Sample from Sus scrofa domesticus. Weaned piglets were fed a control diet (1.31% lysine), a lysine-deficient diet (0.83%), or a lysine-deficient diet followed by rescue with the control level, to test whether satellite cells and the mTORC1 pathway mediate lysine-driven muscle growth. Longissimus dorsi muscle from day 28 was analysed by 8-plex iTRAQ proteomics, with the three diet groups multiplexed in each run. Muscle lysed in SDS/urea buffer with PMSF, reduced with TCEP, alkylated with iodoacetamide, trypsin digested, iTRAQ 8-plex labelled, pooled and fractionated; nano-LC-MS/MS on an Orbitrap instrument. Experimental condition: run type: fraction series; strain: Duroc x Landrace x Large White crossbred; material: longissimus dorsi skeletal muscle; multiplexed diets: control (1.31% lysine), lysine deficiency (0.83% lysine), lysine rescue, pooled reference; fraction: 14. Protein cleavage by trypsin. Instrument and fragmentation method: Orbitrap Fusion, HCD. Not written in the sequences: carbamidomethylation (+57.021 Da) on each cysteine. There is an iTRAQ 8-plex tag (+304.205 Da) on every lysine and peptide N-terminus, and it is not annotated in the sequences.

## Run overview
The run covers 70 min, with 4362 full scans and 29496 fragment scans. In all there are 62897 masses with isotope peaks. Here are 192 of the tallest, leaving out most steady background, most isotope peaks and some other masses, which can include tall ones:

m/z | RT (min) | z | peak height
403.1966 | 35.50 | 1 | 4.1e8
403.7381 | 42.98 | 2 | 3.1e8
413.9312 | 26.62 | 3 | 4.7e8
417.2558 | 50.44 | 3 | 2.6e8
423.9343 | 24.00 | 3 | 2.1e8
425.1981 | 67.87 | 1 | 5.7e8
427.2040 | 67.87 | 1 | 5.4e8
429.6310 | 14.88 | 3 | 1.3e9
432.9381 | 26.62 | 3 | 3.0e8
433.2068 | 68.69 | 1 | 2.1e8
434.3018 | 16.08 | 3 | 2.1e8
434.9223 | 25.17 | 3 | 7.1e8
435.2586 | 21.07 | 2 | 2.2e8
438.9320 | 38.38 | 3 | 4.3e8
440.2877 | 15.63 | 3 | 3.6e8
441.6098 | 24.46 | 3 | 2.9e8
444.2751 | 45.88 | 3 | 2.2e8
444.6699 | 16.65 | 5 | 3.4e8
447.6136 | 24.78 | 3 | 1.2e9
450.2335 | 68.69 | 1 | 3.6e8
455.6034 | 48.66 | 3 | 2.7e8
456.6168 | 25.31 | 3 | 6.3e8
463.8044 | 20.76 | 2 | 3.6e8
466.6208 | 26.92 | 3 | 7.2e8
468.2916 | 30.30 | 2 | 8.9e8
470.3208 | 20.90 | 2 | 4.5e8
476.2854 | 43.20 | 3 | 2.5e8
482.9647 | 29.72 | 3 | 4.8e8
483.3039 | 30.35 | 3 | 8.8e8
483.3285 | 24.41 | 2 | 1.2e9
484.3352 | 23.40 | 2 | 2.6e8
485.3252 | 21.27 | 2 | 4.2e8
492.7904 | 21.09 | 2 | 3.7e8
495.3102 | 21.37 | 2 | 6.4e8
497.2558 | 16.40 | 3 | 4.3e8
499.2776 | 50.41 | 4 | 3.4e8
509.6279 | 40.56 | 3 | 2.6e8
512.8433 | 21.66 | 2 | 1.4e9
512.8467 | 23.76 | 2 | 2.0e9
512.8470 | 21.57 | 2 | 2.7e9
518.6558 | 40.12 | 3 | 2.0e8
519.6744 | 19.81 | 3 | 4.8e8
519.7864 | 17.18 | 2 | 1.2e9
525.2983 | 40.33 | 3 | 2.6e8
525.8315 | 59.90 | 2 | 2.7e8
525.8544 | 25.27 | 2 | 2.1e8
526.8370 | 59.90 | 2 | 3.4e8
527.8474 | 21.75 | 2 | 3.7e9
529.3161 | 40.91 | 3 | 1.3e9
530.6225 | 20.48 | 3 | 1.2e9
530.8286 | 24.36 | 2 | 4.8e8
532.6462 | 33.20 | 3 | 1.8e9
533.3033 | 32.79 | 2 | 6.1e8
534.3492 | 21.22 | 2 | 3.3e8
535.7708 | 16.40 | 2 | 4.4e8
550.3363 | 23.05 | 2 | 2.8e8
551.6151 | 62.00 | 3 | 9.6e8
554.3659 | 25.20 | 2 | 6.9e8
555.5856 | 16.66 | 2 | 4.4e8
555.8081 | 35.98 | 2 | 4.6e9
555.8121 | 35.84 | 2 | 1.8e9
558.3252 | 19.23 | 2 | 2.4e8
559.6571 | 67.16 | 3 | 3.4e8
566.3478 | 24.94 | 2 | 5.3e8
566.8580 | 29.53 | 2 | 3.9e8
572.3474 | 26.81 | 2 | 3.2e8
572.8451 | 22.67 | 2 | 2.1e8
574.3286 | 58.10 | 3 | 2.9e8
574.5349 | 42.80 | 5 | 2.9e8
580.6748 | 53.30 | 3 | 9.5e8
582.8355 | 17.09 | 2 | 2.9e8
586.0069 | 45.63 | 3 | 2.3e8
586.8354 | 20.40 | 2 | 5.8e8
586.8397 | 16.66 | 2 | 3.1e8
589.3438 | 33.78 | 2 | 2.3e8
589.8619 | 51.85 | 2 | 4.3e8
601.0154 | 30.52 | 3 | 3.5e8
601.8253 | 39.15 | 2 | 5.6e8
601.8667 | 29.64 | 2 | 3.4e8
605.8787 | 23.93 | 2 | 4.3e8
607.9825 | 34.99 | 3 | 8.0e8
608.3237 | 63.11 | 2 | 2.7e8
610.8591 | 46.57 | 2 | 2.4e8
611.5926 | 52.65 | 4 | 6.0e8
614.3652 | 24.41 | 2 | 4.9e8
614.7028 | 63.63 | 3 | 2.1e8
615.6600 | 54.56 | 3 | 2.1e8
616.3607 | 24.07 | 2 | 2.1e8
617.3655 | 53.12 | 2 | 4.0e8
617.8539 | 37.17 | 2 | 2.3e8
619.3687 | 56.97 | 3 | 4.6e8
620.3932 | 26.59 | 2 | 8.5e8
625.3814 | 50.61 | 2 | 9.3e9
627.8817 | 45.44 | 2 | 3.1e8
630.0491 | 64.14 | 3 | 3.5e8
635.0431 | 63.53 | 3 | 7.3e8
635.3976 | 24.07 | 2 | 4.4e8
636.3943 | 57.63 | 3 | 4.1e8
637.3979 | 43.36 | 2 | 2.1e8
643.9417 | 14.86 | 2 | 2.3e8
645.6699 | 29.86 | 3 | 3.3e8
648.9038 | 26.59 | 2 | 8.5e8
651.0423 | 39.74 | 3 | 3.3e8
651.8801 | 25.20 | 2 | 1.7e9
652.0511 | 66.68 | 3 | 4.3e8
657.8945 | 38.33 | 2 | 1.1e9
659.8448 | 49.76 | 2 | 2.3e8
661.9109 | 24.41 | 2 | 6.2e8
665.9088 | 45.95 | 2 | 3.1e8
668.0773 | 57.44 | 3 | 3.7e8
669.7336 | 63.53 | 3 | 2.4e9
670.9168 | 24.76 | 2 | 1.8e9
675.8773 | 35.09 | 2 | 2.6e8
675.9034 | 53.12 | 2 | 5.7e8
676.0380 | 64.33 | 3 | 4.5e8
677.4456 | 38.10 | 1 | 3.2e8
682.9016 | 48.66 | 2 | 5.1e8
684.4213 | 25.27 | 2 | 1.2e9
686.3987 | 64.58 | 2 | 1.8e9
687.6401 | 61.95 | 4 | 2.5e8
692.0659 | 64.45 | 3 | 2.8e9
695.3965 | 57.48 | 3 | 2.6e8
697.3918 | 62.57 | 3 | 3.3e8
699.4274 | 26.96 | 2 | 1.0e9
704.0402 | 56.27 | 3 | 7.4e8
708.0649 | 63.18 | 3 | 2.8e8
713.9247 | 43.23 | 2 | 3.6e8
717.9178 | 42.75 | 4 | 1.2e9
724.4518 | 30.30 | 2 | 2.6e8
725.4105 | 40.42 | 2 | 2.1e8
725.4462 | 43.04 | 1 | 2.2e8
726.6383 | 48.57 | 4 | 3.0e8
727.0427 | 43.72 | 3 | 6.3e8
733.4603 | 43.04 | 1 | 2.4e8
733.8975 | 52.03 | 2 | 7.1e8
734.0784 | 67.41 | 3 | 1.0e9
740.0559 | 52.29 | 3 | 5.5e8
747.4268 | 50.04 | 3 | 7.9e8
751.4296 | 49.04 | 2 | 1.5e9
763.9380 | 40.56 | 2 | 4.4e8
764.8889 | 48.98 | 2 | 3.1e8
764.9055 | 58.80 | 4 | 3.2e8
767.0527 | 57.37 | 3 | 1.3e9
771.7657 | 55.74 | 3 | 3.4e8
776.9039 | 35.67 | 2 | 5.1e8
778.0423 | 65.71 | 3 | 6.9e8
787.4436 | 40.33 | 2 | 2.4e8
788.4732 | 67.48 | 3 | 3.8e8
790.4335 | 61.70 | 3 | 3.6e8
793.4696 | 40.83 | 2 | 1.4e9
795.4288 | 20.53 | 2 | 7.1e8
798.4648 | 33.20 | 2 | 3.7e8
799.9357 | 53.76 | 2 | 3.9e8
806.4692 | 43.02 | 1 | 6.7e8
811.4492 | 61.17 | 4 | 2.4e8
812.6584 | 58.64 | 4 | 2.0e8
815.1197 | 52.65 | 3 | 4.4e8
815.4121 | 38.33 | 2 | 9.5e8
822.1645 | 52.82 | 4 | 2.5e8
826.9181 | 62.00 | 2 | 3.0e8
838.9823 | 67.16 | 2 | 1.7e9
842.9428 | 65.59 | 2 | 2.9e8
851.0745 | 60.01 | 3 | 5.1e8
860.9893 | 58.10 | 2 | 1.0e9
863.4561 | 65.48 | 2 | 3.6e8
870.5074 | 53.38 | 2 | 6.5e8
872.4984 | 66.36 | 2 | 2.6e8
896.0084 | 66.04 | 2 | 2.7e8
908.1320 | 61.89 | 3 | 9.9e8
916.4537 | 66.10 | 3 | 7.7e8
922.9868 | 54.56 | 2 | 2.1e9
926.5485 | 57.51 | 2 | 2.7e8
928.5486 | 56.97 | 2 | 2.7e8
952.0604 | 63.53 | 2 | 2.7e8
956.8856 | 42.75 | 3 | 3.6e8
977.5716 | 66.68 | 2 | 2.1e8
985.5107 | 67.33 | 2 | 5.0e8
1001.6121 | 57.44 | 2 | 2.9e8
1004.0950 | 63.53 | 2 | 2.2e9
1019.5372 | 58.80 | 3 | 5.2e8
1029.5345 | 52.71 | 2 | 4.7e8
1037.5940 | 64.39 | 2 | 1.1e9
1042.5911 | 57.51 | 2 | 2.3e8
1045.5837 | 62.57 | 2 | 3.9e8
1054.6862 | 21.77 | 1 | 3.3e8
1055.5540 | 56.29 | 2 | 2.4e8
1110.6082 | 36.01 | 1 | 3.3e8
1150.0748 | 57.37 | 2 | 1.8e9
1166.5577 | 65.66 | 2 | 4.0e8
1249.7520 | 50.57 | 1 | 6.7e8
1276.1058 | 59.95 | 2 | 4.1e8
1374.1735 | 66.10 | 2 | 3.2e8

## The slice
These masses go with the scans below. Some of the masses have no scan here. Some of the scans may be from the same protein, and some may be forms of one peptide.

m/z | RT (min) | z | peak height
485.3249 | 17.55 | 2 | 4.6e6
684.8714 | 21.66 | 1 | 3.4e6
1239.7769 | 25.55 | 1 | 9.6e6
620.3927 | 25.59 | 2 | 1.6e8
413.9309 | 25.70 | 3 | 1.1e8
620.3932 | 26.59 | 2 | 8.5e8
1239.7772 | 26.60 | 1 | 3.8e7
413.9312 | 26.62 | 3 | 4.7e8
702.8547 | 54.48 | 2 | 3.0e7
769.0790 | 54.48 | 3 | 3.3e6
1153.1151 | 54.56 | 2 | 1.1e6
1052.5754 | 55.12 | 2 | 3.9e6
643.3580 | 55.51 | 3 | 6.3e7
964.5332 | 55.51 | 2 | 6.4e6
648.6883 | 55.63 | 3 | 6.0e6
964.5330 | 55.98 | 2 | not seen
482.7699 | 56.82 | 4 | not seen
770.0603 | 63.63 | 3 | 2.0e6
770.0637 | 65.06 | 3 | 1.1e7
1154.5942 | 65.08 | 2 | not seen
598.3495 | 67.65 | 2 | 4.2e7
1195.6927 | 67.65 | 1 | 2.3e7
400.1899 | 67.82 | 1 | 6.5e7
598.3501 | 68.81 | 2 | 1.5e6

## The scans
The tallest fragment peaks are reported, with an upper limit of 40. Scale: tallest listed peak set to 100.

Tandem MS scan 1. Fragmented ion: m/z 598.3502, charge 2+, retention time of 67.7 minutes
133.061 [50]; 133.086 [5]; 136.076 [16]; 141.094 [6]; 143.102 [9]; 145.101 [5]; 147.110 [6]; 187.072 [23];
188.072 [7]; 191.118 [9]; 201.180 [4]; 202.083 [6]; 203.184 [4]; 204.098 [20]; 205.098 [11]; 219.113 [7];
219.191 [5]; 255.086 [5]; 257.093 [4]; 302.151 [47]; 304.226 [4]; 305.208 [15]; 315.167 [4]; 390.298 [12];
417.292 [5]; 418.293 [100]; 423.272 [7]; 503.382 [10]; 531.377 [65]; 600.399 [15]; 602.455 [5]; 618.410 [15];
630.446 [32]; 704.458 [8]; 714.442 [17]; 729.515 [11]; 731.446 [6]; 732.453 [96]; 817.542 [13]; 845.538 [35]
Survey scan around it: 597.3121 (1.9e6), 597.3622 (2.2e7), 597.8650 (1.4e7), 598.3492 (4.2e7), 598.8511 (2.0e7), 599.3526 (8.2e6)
Labelled peaks:
133.061 y_1
204.098 y_2
418.293 b_1
531.377 b_2
618.410 b_3
732.453 b_4
845.538 b_5
187.072 y_2-NH3
600.399 b_3-H2O
714.442 b_4-H2O
390.298 a_1
503.382 a_2
704.458 a_4
817.542 a_5
191.118 FA-CO internal
202.083 SN internal
219.113 FA internal
315.167 LSN internal
Sequences that fit:
* LLSNLFAN (prob. 99%)
Protein: Myosin-7 (MYH7, P79293)

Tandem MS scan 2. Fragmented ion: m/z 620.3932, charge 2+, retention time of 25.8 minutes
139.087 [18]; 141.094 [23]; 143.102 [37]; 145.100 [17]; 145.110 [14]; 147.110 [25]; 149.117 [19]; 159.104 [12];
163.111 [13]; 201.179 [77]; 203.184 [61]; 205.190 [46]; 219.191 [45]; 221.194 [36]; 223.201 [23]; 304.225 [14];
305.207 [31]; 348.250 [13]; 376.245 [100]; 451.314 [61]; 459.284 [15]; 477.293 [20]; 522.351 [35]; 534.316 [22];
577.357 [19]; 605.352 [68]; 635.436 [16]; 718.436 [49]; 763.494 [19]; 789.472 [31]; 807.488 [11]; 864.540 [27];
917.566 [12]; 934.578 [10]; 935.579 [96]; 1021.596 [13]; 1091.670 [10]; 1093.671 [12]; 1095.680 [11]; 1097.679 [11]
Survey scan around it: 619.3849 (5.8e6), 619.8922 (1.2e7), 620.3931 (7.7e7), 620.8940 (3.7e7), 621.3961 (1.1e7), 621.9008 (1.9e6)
Labelled peaks:
451.314 y_1
522.351 y_2
635.436 y_3
763.494 y_5
864.540 y_6
376.245 b_1
477.293 b_2
534.316 b_3
605.352 b_4
718.436 b_5
789.472 b_6
459.284 b_2-H2O
348.250 a_1
577.357 a_4
Sequences that fit:
* ATGALAK (prob. 99%)
Protein: Myosin-7 (MYH7, P79293)

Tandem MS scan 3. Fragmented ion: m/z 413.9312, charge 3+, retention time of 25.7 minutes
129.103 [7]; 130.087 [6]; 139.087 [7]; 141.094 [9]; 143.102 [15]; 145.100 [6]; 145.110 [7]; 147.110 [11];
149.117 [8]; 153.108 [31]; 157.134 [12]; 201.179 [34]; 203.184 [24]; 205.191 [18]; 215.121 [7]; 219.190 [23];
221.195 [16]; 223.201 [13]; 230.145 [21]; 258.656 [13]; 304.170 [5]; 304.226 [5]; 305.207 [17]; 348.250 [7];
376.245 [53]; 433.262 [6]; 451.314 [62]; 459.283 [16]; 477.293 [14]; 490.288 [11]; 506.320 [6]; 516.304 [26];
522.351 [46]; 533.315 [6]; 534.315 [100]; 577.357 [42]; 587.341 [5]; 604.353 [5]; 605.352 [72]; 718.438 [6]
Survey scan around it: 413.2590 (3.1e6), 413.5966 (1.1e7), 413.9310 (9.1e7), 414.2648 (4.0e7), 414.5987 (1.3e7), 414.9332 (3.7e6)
Same neutral mass as scan 2, at another charge and at about the same time. Shared peaks include that scan's b_1, b_2, b_3, b_4, b_5, y_1 and y_2.
Labelled peaks:
451.314 y_1
522.351 y_2
376.245 b_1
477.293 b_2
534.315 b_3
605.352 b_4
718.438 b_5
459.283 b_2-H2O
516.304 b_3-H2O
587.341 b_4-H2O
348.250 a_1
506.320 a_3
577.357 a_4
305.207 intact tag
Sequences that fit:
* ATGALAK (prob. 99%)
Protein: Myosin-7 (MYH7, P79293)

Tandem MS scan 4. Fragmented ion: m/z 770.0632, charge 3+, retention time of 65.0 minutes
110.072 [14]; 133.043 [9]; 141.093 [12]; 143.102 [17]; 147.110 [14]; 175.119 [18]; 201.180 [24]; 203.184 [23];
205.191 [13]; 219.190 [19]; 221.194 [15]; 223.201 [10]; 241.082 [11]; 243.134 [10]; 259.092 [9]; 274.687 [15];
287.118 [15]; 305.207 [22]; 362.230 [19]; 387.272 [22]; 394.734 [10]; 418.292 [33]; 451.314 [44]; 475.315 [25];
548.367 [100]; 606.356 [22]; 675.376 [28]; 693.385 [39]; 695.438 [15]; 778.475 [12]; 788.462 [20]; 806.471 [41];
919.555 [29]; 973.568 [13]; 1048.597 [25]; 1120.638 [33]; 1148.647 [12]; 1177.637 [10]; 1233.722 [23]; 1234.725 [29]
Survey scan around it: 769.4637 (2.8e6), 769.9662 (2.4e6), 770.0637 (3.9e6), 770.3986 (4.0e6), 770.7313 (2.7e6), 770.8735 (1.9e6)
Labelled peaks:
451.314 y_1
548.367 y_2
274.687 y_2²⁺
695.438 y_3
362.230 b_1
475.315 b_2
606.356 b_3
693.385 b_4
806.471 b_5
919.555 b_6
1048.597 b_7
1177.637 b_8
675.376 b_4-H2O
788.462 b_5-H2O
778.475 a_5
241.082 EE-H2O internal
243.134 LE internal
259.092 EE internal
133.043 immonium C(cam)
Sequences that fit:
* GIMSILEEECM[Oxidation]FPK (prob. 99%)
Protein: Myosin-7 (MYH7, P79293)

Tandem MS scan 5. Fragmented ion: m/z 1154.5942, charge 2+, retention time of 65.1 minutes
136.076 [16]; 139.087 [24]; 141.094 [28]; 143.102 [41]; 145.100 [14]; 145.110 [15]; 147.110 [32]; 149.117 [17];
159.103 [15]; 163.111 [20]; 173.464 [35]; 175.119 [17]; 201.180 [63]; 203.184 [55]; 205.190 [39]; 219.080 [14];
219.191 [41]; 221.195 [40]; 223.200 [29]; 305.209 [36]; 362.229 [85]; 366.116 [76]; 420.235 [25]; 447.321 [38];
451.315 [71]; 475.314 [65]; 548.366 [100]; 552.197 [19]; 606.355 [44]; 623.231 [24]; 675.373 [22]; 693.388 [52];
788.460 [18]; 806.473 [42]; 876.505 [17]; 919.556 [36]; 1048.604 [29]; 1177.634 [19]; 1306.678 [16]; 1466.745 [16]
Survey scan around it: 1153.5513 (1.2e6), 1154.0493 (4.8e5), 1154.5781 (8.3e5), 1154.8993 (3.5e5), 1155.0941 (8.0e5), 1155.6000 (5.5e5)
The same neutral mass as scan 4, in a different charge state and at about the same time. The peaks in common include that scan's b_3, b_4, b_5, b_6, b_7, b_8, y_1 and y_2.
Labelled peaks:
451.315 y_1
548.366 y_2
362.229 b_1
475.314 b_2
606.355 b_3
693.388 b_4
806.473 b_5
919.556 b_6
1048.604 b_7
1177.634 b_8
1306.678 b_9
675.373 b_4-H2O
788.460 b_5-H2O
447.321 a_2
219.080 MS internal
305.209 intact tag
Sequences that fit:
* GIMSILEEECM[Oxidation]FPK (prob. 99%)
Protein: Myosin-7 (MYH7, P79293)

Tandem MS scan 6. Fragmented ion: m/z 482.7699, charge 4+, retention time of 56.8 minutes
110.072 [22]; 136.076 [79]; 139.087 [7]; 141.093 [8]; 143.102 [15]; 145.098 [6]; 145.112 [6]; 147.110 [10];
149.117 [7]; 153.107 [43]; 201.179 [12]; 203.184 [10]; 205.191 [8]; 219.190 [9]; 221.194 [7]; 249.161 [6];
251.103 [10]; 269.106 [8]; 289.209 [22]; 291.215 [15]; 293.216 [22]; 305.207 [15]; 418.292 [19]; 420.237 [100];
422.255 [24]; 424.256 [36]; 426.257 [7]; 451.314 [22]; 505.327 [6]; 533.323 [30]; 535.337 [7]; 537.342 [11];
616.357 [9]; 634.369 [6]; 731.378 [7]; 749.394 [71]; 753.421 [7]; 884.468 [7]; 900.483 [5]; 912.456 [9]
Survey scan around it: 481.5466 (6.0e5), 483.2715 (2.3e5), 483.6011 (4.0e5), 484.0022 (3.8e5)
Labelled peaks:
451.314 y_1
753.421 y_4
900.483 y_5
418.292 b_1
110.072 immonium H
Sequences that fit:
* LTGAIMHFGNMK (prob. 90%)
Protein: Myosin-7 (MYH7, P79293)

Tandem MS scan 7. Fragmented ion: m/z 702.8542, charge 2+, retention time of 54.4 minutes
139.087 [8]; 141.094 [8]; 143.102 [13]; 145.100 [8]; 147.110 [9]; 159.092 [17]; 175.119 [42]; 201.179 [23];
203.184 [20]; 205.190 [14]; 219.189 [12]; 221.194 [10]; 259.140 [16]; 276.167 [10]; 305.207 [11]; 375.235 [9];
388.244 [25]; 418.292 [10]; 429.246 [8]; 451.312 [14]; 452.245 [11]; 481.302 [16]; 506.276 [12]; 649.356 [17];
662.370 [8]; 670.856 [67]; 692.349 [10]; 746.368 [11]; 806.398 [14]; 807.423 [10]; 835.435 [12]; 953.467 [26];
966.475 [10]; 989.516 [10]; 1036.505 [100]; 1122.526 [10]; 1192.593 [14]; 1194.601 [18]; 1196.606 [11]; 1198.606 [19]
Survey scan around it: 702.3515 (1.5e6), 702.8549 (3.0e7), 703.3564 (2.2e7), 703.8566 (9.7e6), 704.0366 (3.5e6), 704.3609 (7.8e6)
Labelled peaks:
175.119 y_1
276.167 y_2
375.235 y_3
506.276 y_4
692.349 y_5
806.398 y_6
953.467 y_7
452.245 b_1
259.140 y_2-NH3
966.475 b_5-CH4SO
670.856 parent-CH4SO²⁺
159.092 immonium W
Sequences that fit:
* M[Oxidation]FNWMVTR (prob. 99%)
Protein: Myosin-7 (MYH7, P79293)

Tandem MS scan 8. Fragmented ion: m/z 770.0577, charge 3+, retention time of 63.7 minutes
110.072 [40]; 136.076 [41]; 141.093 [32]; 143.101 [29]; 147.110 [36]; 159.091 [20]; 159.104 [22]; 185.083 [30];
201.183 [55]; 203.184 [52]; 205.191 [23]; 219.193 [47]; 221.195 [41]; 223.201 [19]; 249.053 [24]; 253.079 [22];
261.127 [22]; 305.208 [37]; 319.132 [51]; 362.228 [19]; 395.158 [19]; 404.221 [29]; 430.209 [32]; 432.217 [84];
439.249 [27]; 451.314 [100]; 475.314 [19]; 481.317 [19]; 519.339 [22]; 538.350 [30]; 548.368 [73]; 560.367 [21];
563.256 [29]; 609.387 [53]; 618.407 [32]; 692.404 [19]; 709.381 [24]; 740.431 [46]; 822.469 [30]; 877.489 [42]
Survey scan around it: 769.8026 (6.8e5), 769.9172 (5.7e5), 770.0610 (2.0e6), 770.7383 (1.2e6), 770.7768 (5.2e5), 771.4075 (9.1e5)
The same precursor as scan 4. A modification may sit on another residue here, which would move the fragments between the two sites. Recurring here: scan 4's b_1, b_2, y_1 and y_2.
Labelled peaks:
451.314 y_1
548.368 y_2
362.228 b_1
475.314 b_2
709.381 b_4
822.469 b_5
305.208 intact tag
Sequences that fit:
* GIM[Oxidation]SILEEECMFPK (prob. 55%)
* anything else (prob. 45%)
Protein: Myosin-7 (MYH7, P79293), if the peptide is right

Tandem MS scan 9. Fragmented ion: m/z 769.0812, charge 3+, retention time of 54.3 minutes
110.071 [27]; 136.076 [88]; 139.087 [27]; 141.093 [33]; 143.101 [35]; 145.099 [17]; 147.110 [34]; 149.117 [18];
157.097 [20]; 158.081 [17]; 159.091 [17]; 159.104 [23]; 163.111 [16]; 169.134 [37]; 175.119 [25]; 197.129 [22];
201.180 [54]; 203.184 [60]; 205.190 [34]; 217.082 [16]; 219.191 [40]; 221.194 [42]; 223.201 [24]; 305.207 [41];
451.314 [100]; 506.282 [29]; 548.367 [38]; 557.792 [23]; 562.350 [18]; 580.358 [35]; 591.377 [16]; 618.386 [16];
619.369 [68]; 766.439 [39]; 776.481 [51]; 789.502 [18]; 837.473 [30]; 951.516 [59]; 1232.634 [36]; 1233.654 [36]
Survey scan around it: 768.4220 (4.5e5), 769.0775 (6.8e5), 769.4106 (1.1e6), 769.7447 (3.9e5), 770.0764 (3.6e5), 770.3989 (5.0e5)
Labelled peaks:
451.314 y_1
580.358 y_2
776.481 y_4
506.282 b_2
619.369 b_3
766.439 b_4
837.473 b_5
951.516 b_6
562.350 y_2-H2O
591.377 a_3
136.076 immonium Y
Sequences that fit:
* SNLFANYAGADTPVEK (prob. 99%)
Protein: Myosin-7 (MYH7, P79293)

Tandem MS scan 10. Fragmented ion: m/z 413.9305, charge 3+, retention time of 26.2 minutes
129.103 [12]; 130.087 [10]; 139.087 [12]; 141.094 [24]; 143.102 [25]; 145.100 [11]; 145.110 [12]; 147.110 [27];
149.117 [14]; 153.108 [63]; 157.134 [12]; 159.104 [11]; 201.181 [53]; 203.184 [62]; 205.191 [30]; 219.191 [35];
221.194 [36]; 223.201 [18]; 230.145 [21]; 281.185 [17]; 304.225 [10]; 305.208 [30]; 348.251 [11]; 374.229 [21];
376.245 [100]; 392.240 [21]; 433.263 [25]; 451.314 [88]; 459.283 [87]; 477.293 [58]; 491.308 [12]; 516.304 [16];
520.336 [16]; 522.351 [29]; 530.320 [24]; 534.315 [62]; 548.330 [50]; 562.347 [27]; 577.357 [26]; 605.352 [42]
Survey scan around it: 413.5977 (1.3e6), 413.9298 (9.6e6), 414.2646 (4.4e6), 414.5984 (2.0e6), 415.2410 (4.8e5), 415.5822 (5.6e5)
The same precursor as scan 3 and at about the same time. Shared peaks include that scan's b_1, b_2, b_3, b_4, y_1 and y_2.
Labelled peaks:
451.314 y_1
522.351 y_2
376.245 b_1
477.293 b_2
534.315 b_3
605.352 b_4
459.283 b_2-H2O
516.304 b_3-H2O
348.251 a_1
577.357 a_4
305.208 intact tag
Sequences that fit:
* ATGALAK (prob. 99%)
Protein: Myosin-7 (MYH7, P79293)

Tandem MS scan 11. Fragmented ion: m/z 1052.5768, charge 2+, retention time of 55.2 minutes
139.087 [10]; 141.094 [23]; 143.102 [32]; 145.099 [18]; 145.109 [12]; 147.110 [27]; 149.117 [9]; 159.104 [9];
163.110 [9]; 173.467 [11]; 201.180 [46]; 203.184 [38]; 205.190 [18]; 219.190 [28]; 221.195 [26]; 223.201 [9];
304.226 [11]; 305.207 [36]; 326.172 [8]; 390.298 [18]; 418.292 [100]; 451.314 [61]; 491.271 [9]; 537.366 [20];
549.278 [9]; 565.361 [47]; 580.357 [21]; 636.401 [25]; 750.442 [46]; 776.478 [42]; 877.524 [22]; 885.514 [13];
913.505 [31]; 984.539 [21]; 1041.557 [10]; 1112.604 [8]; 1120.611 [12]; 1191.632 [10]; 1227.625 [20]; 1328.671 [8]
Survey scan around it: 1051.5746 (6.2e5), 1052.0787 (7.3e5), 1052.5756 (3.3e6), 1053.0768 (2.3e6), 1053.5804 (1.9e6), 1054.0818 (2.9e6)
Relative to scan 9, the neutral mass is about 201.08 Da lighter. Recurring here: scan 9's y_1, y_2 and y_4. Moved by the same mass: scan 9's b_3 to 418.292 (b_1 here), b_4 to 565.361 (b_2 here), b_5 to 636.401 (b_3 here), b_6 to 750.442 (b_4 here).
Labelled peaks:
451.314 y_1
580.357 y_2
776.478 y_4
877.524 y_5
1120.611 y_8
1191.632 y_9
418.292 b_1
565.361 b_2
636.401 b_3
750.442 b_4
913.505 b_5
984.539 b_6
1041.557 b_7
1112.604 b_8
1227.625 b_9
1328.671 b_10
390.298 a_1
537.366 a_2
885.514 a_5
Sequences that fit:
* LFANYAGADTPVEK (prob. 99%)
Protein: Myosin-7 (MYH7, P79293)

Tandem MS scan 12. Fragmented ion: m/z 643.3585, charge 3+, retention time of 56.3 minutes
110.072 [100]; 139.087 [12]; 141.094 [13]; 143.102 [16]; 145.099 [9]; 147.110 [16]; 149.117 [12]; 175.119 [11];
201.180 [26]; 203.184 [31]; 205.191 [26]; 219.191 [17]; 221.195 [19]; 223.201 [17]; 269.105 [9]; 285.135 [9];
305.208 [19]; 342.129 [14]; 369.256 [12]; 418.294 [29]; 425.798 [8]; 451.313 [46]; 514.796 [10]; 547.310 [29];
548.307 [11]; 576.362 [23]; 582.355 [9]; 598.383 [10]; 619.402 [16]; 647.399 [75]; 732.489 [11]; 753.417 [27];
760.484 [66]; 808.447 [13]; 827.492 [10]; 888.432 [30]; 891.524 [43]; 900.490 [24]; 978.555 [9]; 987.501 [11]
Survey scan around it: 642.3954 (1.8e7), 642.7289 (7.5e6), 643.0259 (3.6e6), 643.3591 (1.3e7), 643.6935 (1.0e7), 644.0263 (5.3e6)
Same neutral mass as scan 6, at another charge and at about the same time. Shared peaks include scan 6's b_1, y_1, y_4 and y_5.
Labelled peaks:
451.313 y_1
582.355 y_2
753.417 y_4
900.490 y_5
418.294 b_1
576.362 b_3
647.399 b_4
760.484 b_5
891.524 b_6
514.796 b_7²⁺
619.402 a_4
732.489 a_5
269.105 MH internal
285.135 HF internal
110.072 immonium H
Sequences that fit:
* LTGAIMHFGNMK (prob. 99%)
Protein: Myosin-7 (MYH7, P79293)

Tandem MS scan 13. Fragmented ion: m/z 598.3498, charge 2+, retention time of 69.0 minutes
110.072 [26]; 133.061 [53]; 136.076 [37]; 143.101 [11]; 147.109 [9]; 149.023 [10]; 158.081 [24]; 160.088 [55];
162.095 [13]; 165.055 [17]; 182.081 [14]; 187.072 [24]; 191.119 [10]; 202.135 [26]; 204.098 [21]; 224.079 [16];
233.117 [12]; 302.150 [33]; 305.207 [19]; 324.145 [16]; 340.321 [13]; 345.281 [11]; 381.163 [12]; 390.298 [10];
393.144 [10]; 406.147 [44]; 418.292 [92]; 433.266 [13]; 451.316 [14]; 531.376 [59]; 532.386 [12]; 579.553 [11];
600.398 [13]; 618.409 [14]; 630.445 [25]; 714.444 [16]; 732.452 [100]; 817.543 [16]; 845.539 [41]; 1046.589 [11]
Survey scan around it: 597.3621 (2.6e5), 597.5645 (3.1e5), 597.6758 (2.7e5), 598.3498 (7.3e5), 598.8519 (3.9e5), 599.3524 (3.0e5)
The same precursor as scan 1. Recurring here: that scan's b_1, b_2, b_3, b_4, b_5, y_1 and y_2.
Labelled peaks:
133.061 y_1
204.098 y_2
418.292 b_1
531.376 b_2
618.409 b_3
732.452 b_4
845.539 b_5
187.072 y_2-NH3
600.398 b_3-H2O
714.444 b_4-H2O
390.298 a_1
817.543 a_5
Sequences that fit:
* LLSNLFAN (prob. 99%)
Protein: Myosin-7 (MYH7, P79293)

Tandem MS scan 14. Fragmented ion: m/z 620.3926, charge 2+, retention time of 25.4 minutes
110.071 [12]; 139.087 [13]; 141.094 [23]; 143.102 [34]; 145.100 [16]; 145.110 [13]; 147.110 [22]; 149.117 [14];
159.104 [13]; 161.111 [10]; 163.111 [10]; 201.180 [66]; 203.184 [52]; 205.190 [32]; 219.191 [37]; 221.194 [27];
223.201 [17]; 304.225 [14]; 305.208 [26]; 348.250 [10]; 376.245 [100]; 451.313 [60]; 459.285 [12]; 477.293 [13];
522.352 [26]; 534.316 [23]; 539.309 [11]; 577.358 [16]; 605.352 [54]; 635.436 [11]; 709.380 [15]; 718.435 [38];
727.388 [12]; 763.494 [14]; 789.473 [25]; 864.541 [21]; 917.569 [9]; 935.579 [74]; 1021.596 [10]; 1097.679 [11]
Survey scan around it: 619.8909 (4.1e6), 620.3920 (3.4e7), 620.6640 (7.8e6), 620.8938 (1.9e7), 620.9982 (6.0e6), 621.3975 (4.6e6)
The same neutral mass as scan 10, in a different charge state. Shared peaks include that scan's b_1, b_2, b_3, b_4, y_1 and y_2.
Labelled peaks:
451.313 y_1
522.352 y_2
635.436 y_3
763.494 y_5
864.541 y_6
376.245 b_1
477.293 b_2
534.316 b_3
605.352 b_4
718.435 b_5
789.473 b_6
459.285 b_2-H2O
348.250 a_1
577.358 a_4
Sequences that fit:
* ATGALAK (prob. 99%)
Protein: Myosin-7 (MYH7, P79293)

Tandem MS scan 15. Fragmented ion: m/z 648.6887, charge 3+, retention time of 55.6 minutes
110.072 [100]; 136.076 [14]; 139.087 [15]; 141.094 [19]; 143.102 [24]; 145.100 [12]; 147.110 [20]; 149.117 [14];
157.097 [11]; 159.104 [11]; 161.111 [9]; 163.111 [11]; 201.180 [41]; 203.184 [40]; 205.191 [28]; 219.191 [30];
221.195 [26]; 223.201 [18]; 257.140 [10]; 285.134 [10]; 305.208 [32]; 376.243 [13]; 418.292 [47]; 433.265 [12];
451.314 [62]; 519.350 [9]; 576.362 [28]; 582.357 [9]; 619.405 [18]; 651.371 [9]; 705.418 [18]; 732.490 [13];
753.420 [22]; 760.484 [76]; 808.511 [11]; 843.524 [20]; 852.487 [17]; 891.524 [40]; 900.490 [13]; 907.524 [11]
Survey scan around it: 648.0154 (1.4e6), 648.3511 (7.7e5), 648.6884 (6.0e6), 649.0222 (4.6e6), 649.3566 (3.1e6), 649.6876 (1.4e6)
Labelled peaks:
451.314 y_1
582.357 y_2
753.420 y_4
418.292 b_1
576.362 b_3
760.484 b_5
891.524 b_6
732.490 a_5
110.072 immonium H
136.076 immonium Y
Sequences that fit:
* LTGAIMHYGNMK (prob. 50%)
* LTGAIM[Oxidation]HFGNMK (prob. 25%)
* LTGAIMH[Oxidation]FGNMK (prob. 15%)

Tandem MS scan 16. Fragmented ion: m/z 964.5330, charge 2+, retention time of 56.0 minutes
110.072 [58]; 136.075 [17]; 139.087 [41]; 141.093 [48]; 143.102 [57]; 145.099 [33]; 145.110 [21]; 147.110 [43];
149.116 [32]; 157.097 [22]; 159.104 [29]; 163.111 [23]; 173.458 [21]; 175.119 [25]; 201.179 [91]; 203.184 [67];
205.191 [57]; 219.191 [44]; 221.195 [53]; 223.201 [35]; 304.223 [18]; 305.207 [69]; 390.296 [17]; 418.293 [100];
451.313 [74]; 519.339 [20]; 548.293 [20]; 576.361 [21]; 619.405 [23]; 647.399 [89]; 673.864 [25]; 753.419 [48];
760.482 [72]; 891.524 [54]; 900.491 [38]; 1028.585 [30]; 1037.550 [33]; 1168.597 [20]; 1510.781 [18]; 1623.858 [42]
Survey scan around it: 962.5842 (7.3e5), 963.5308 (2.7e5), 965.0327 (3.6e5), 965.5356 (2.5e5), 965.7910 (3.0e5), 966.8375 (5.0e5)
The same neutral mass as scan 6, in a different charge state. Shared peaks include scan 6's b_1, y_1, y_4 and y_5.
Labelled peaks:
451.313 y_1
753.419 y_4
900.491 y_5
1037.550 y_6
1168.597 y_7
1510.781 y_11
418.293 b_1
519.339 b_2
576.361 b_3
647.399 b_4
760.482 b_5
891.524 b_6
1028.585 b_7
673.864 b_10²⁺
390.296 a_1
619.405 a_4
110.072 immonium H
Sequences that fit:
* LTGAIMHFGNMK (prob. 99%)
Protein: Myosin-7 (MYH7, P79293)

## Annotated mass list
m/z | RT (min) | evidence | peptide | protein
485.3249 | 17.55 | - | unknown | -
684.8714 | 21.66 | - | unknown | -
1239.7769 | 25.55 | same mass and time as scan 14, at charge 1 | ATGALAK | MYH7
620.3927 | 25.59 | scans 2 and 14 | ATGALAK | MYH7
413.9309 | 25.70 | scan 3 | ATGALAK | MYH7
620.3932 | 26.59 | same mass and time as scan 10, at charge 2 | ATGALAK | MYH7
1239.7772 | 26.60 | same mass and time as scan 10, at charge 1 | ATGALAK | MYH7
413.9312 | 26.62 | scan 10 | ATGALAK | MYH7
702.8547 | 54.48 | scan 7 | M[Oxidation]FNWMVTR | MYH7
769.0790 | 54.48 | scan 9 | SNLFANYAGADTPVEK | MYH7
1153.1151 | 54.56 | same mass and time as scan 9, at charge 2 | SNLFANYAGADTPVEK | MYH7
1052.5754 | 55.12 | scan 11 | LFANYAGADTPVEK | MYH7
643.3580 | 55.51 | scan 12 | LTGAIMHFGNMK | MYH7
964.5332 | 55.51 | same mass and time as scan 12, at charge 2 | LTGAIMHFGNMK | MYH7
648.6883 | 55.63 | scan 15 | LTGAIMHYGNMK (uncertain) | -
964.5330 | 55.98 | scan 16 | LTGAIMHFGNMK | MYH7
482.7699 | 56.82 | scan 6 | LTGAIMHFGNMK | MYH7
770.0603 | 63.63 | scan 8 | GIM[Oxidation]SILEEECMFPK (uncertain) | MYH7, if the peptide is right
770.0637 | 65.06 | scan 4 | GIMSILEEECM[Oxidation]FPK | MYH7
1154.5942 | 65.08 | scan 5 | GIMSILEEECM[Oxidation]FPK | MYH7
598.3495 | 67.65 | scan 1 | LLSNLFAN | MYH7
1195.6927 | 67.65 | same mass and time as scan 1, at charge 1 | LLSNLFAN | MYH7
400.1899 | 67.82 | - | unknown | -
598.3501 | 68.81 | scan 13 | LLSNLFAN | MYH7

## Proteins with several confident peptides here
- Scans 1, 2, 3, 4, 5, 6, 7, 9, 10, 11, 12, 13, 14 and 16: 7 peptides of Myosin-7 (MYH7, P79293). These scans cover residues 352-363, 423-429, 435-442, 529-542 and 616-633 of its 1935 residues. Scan 8 may belong here too.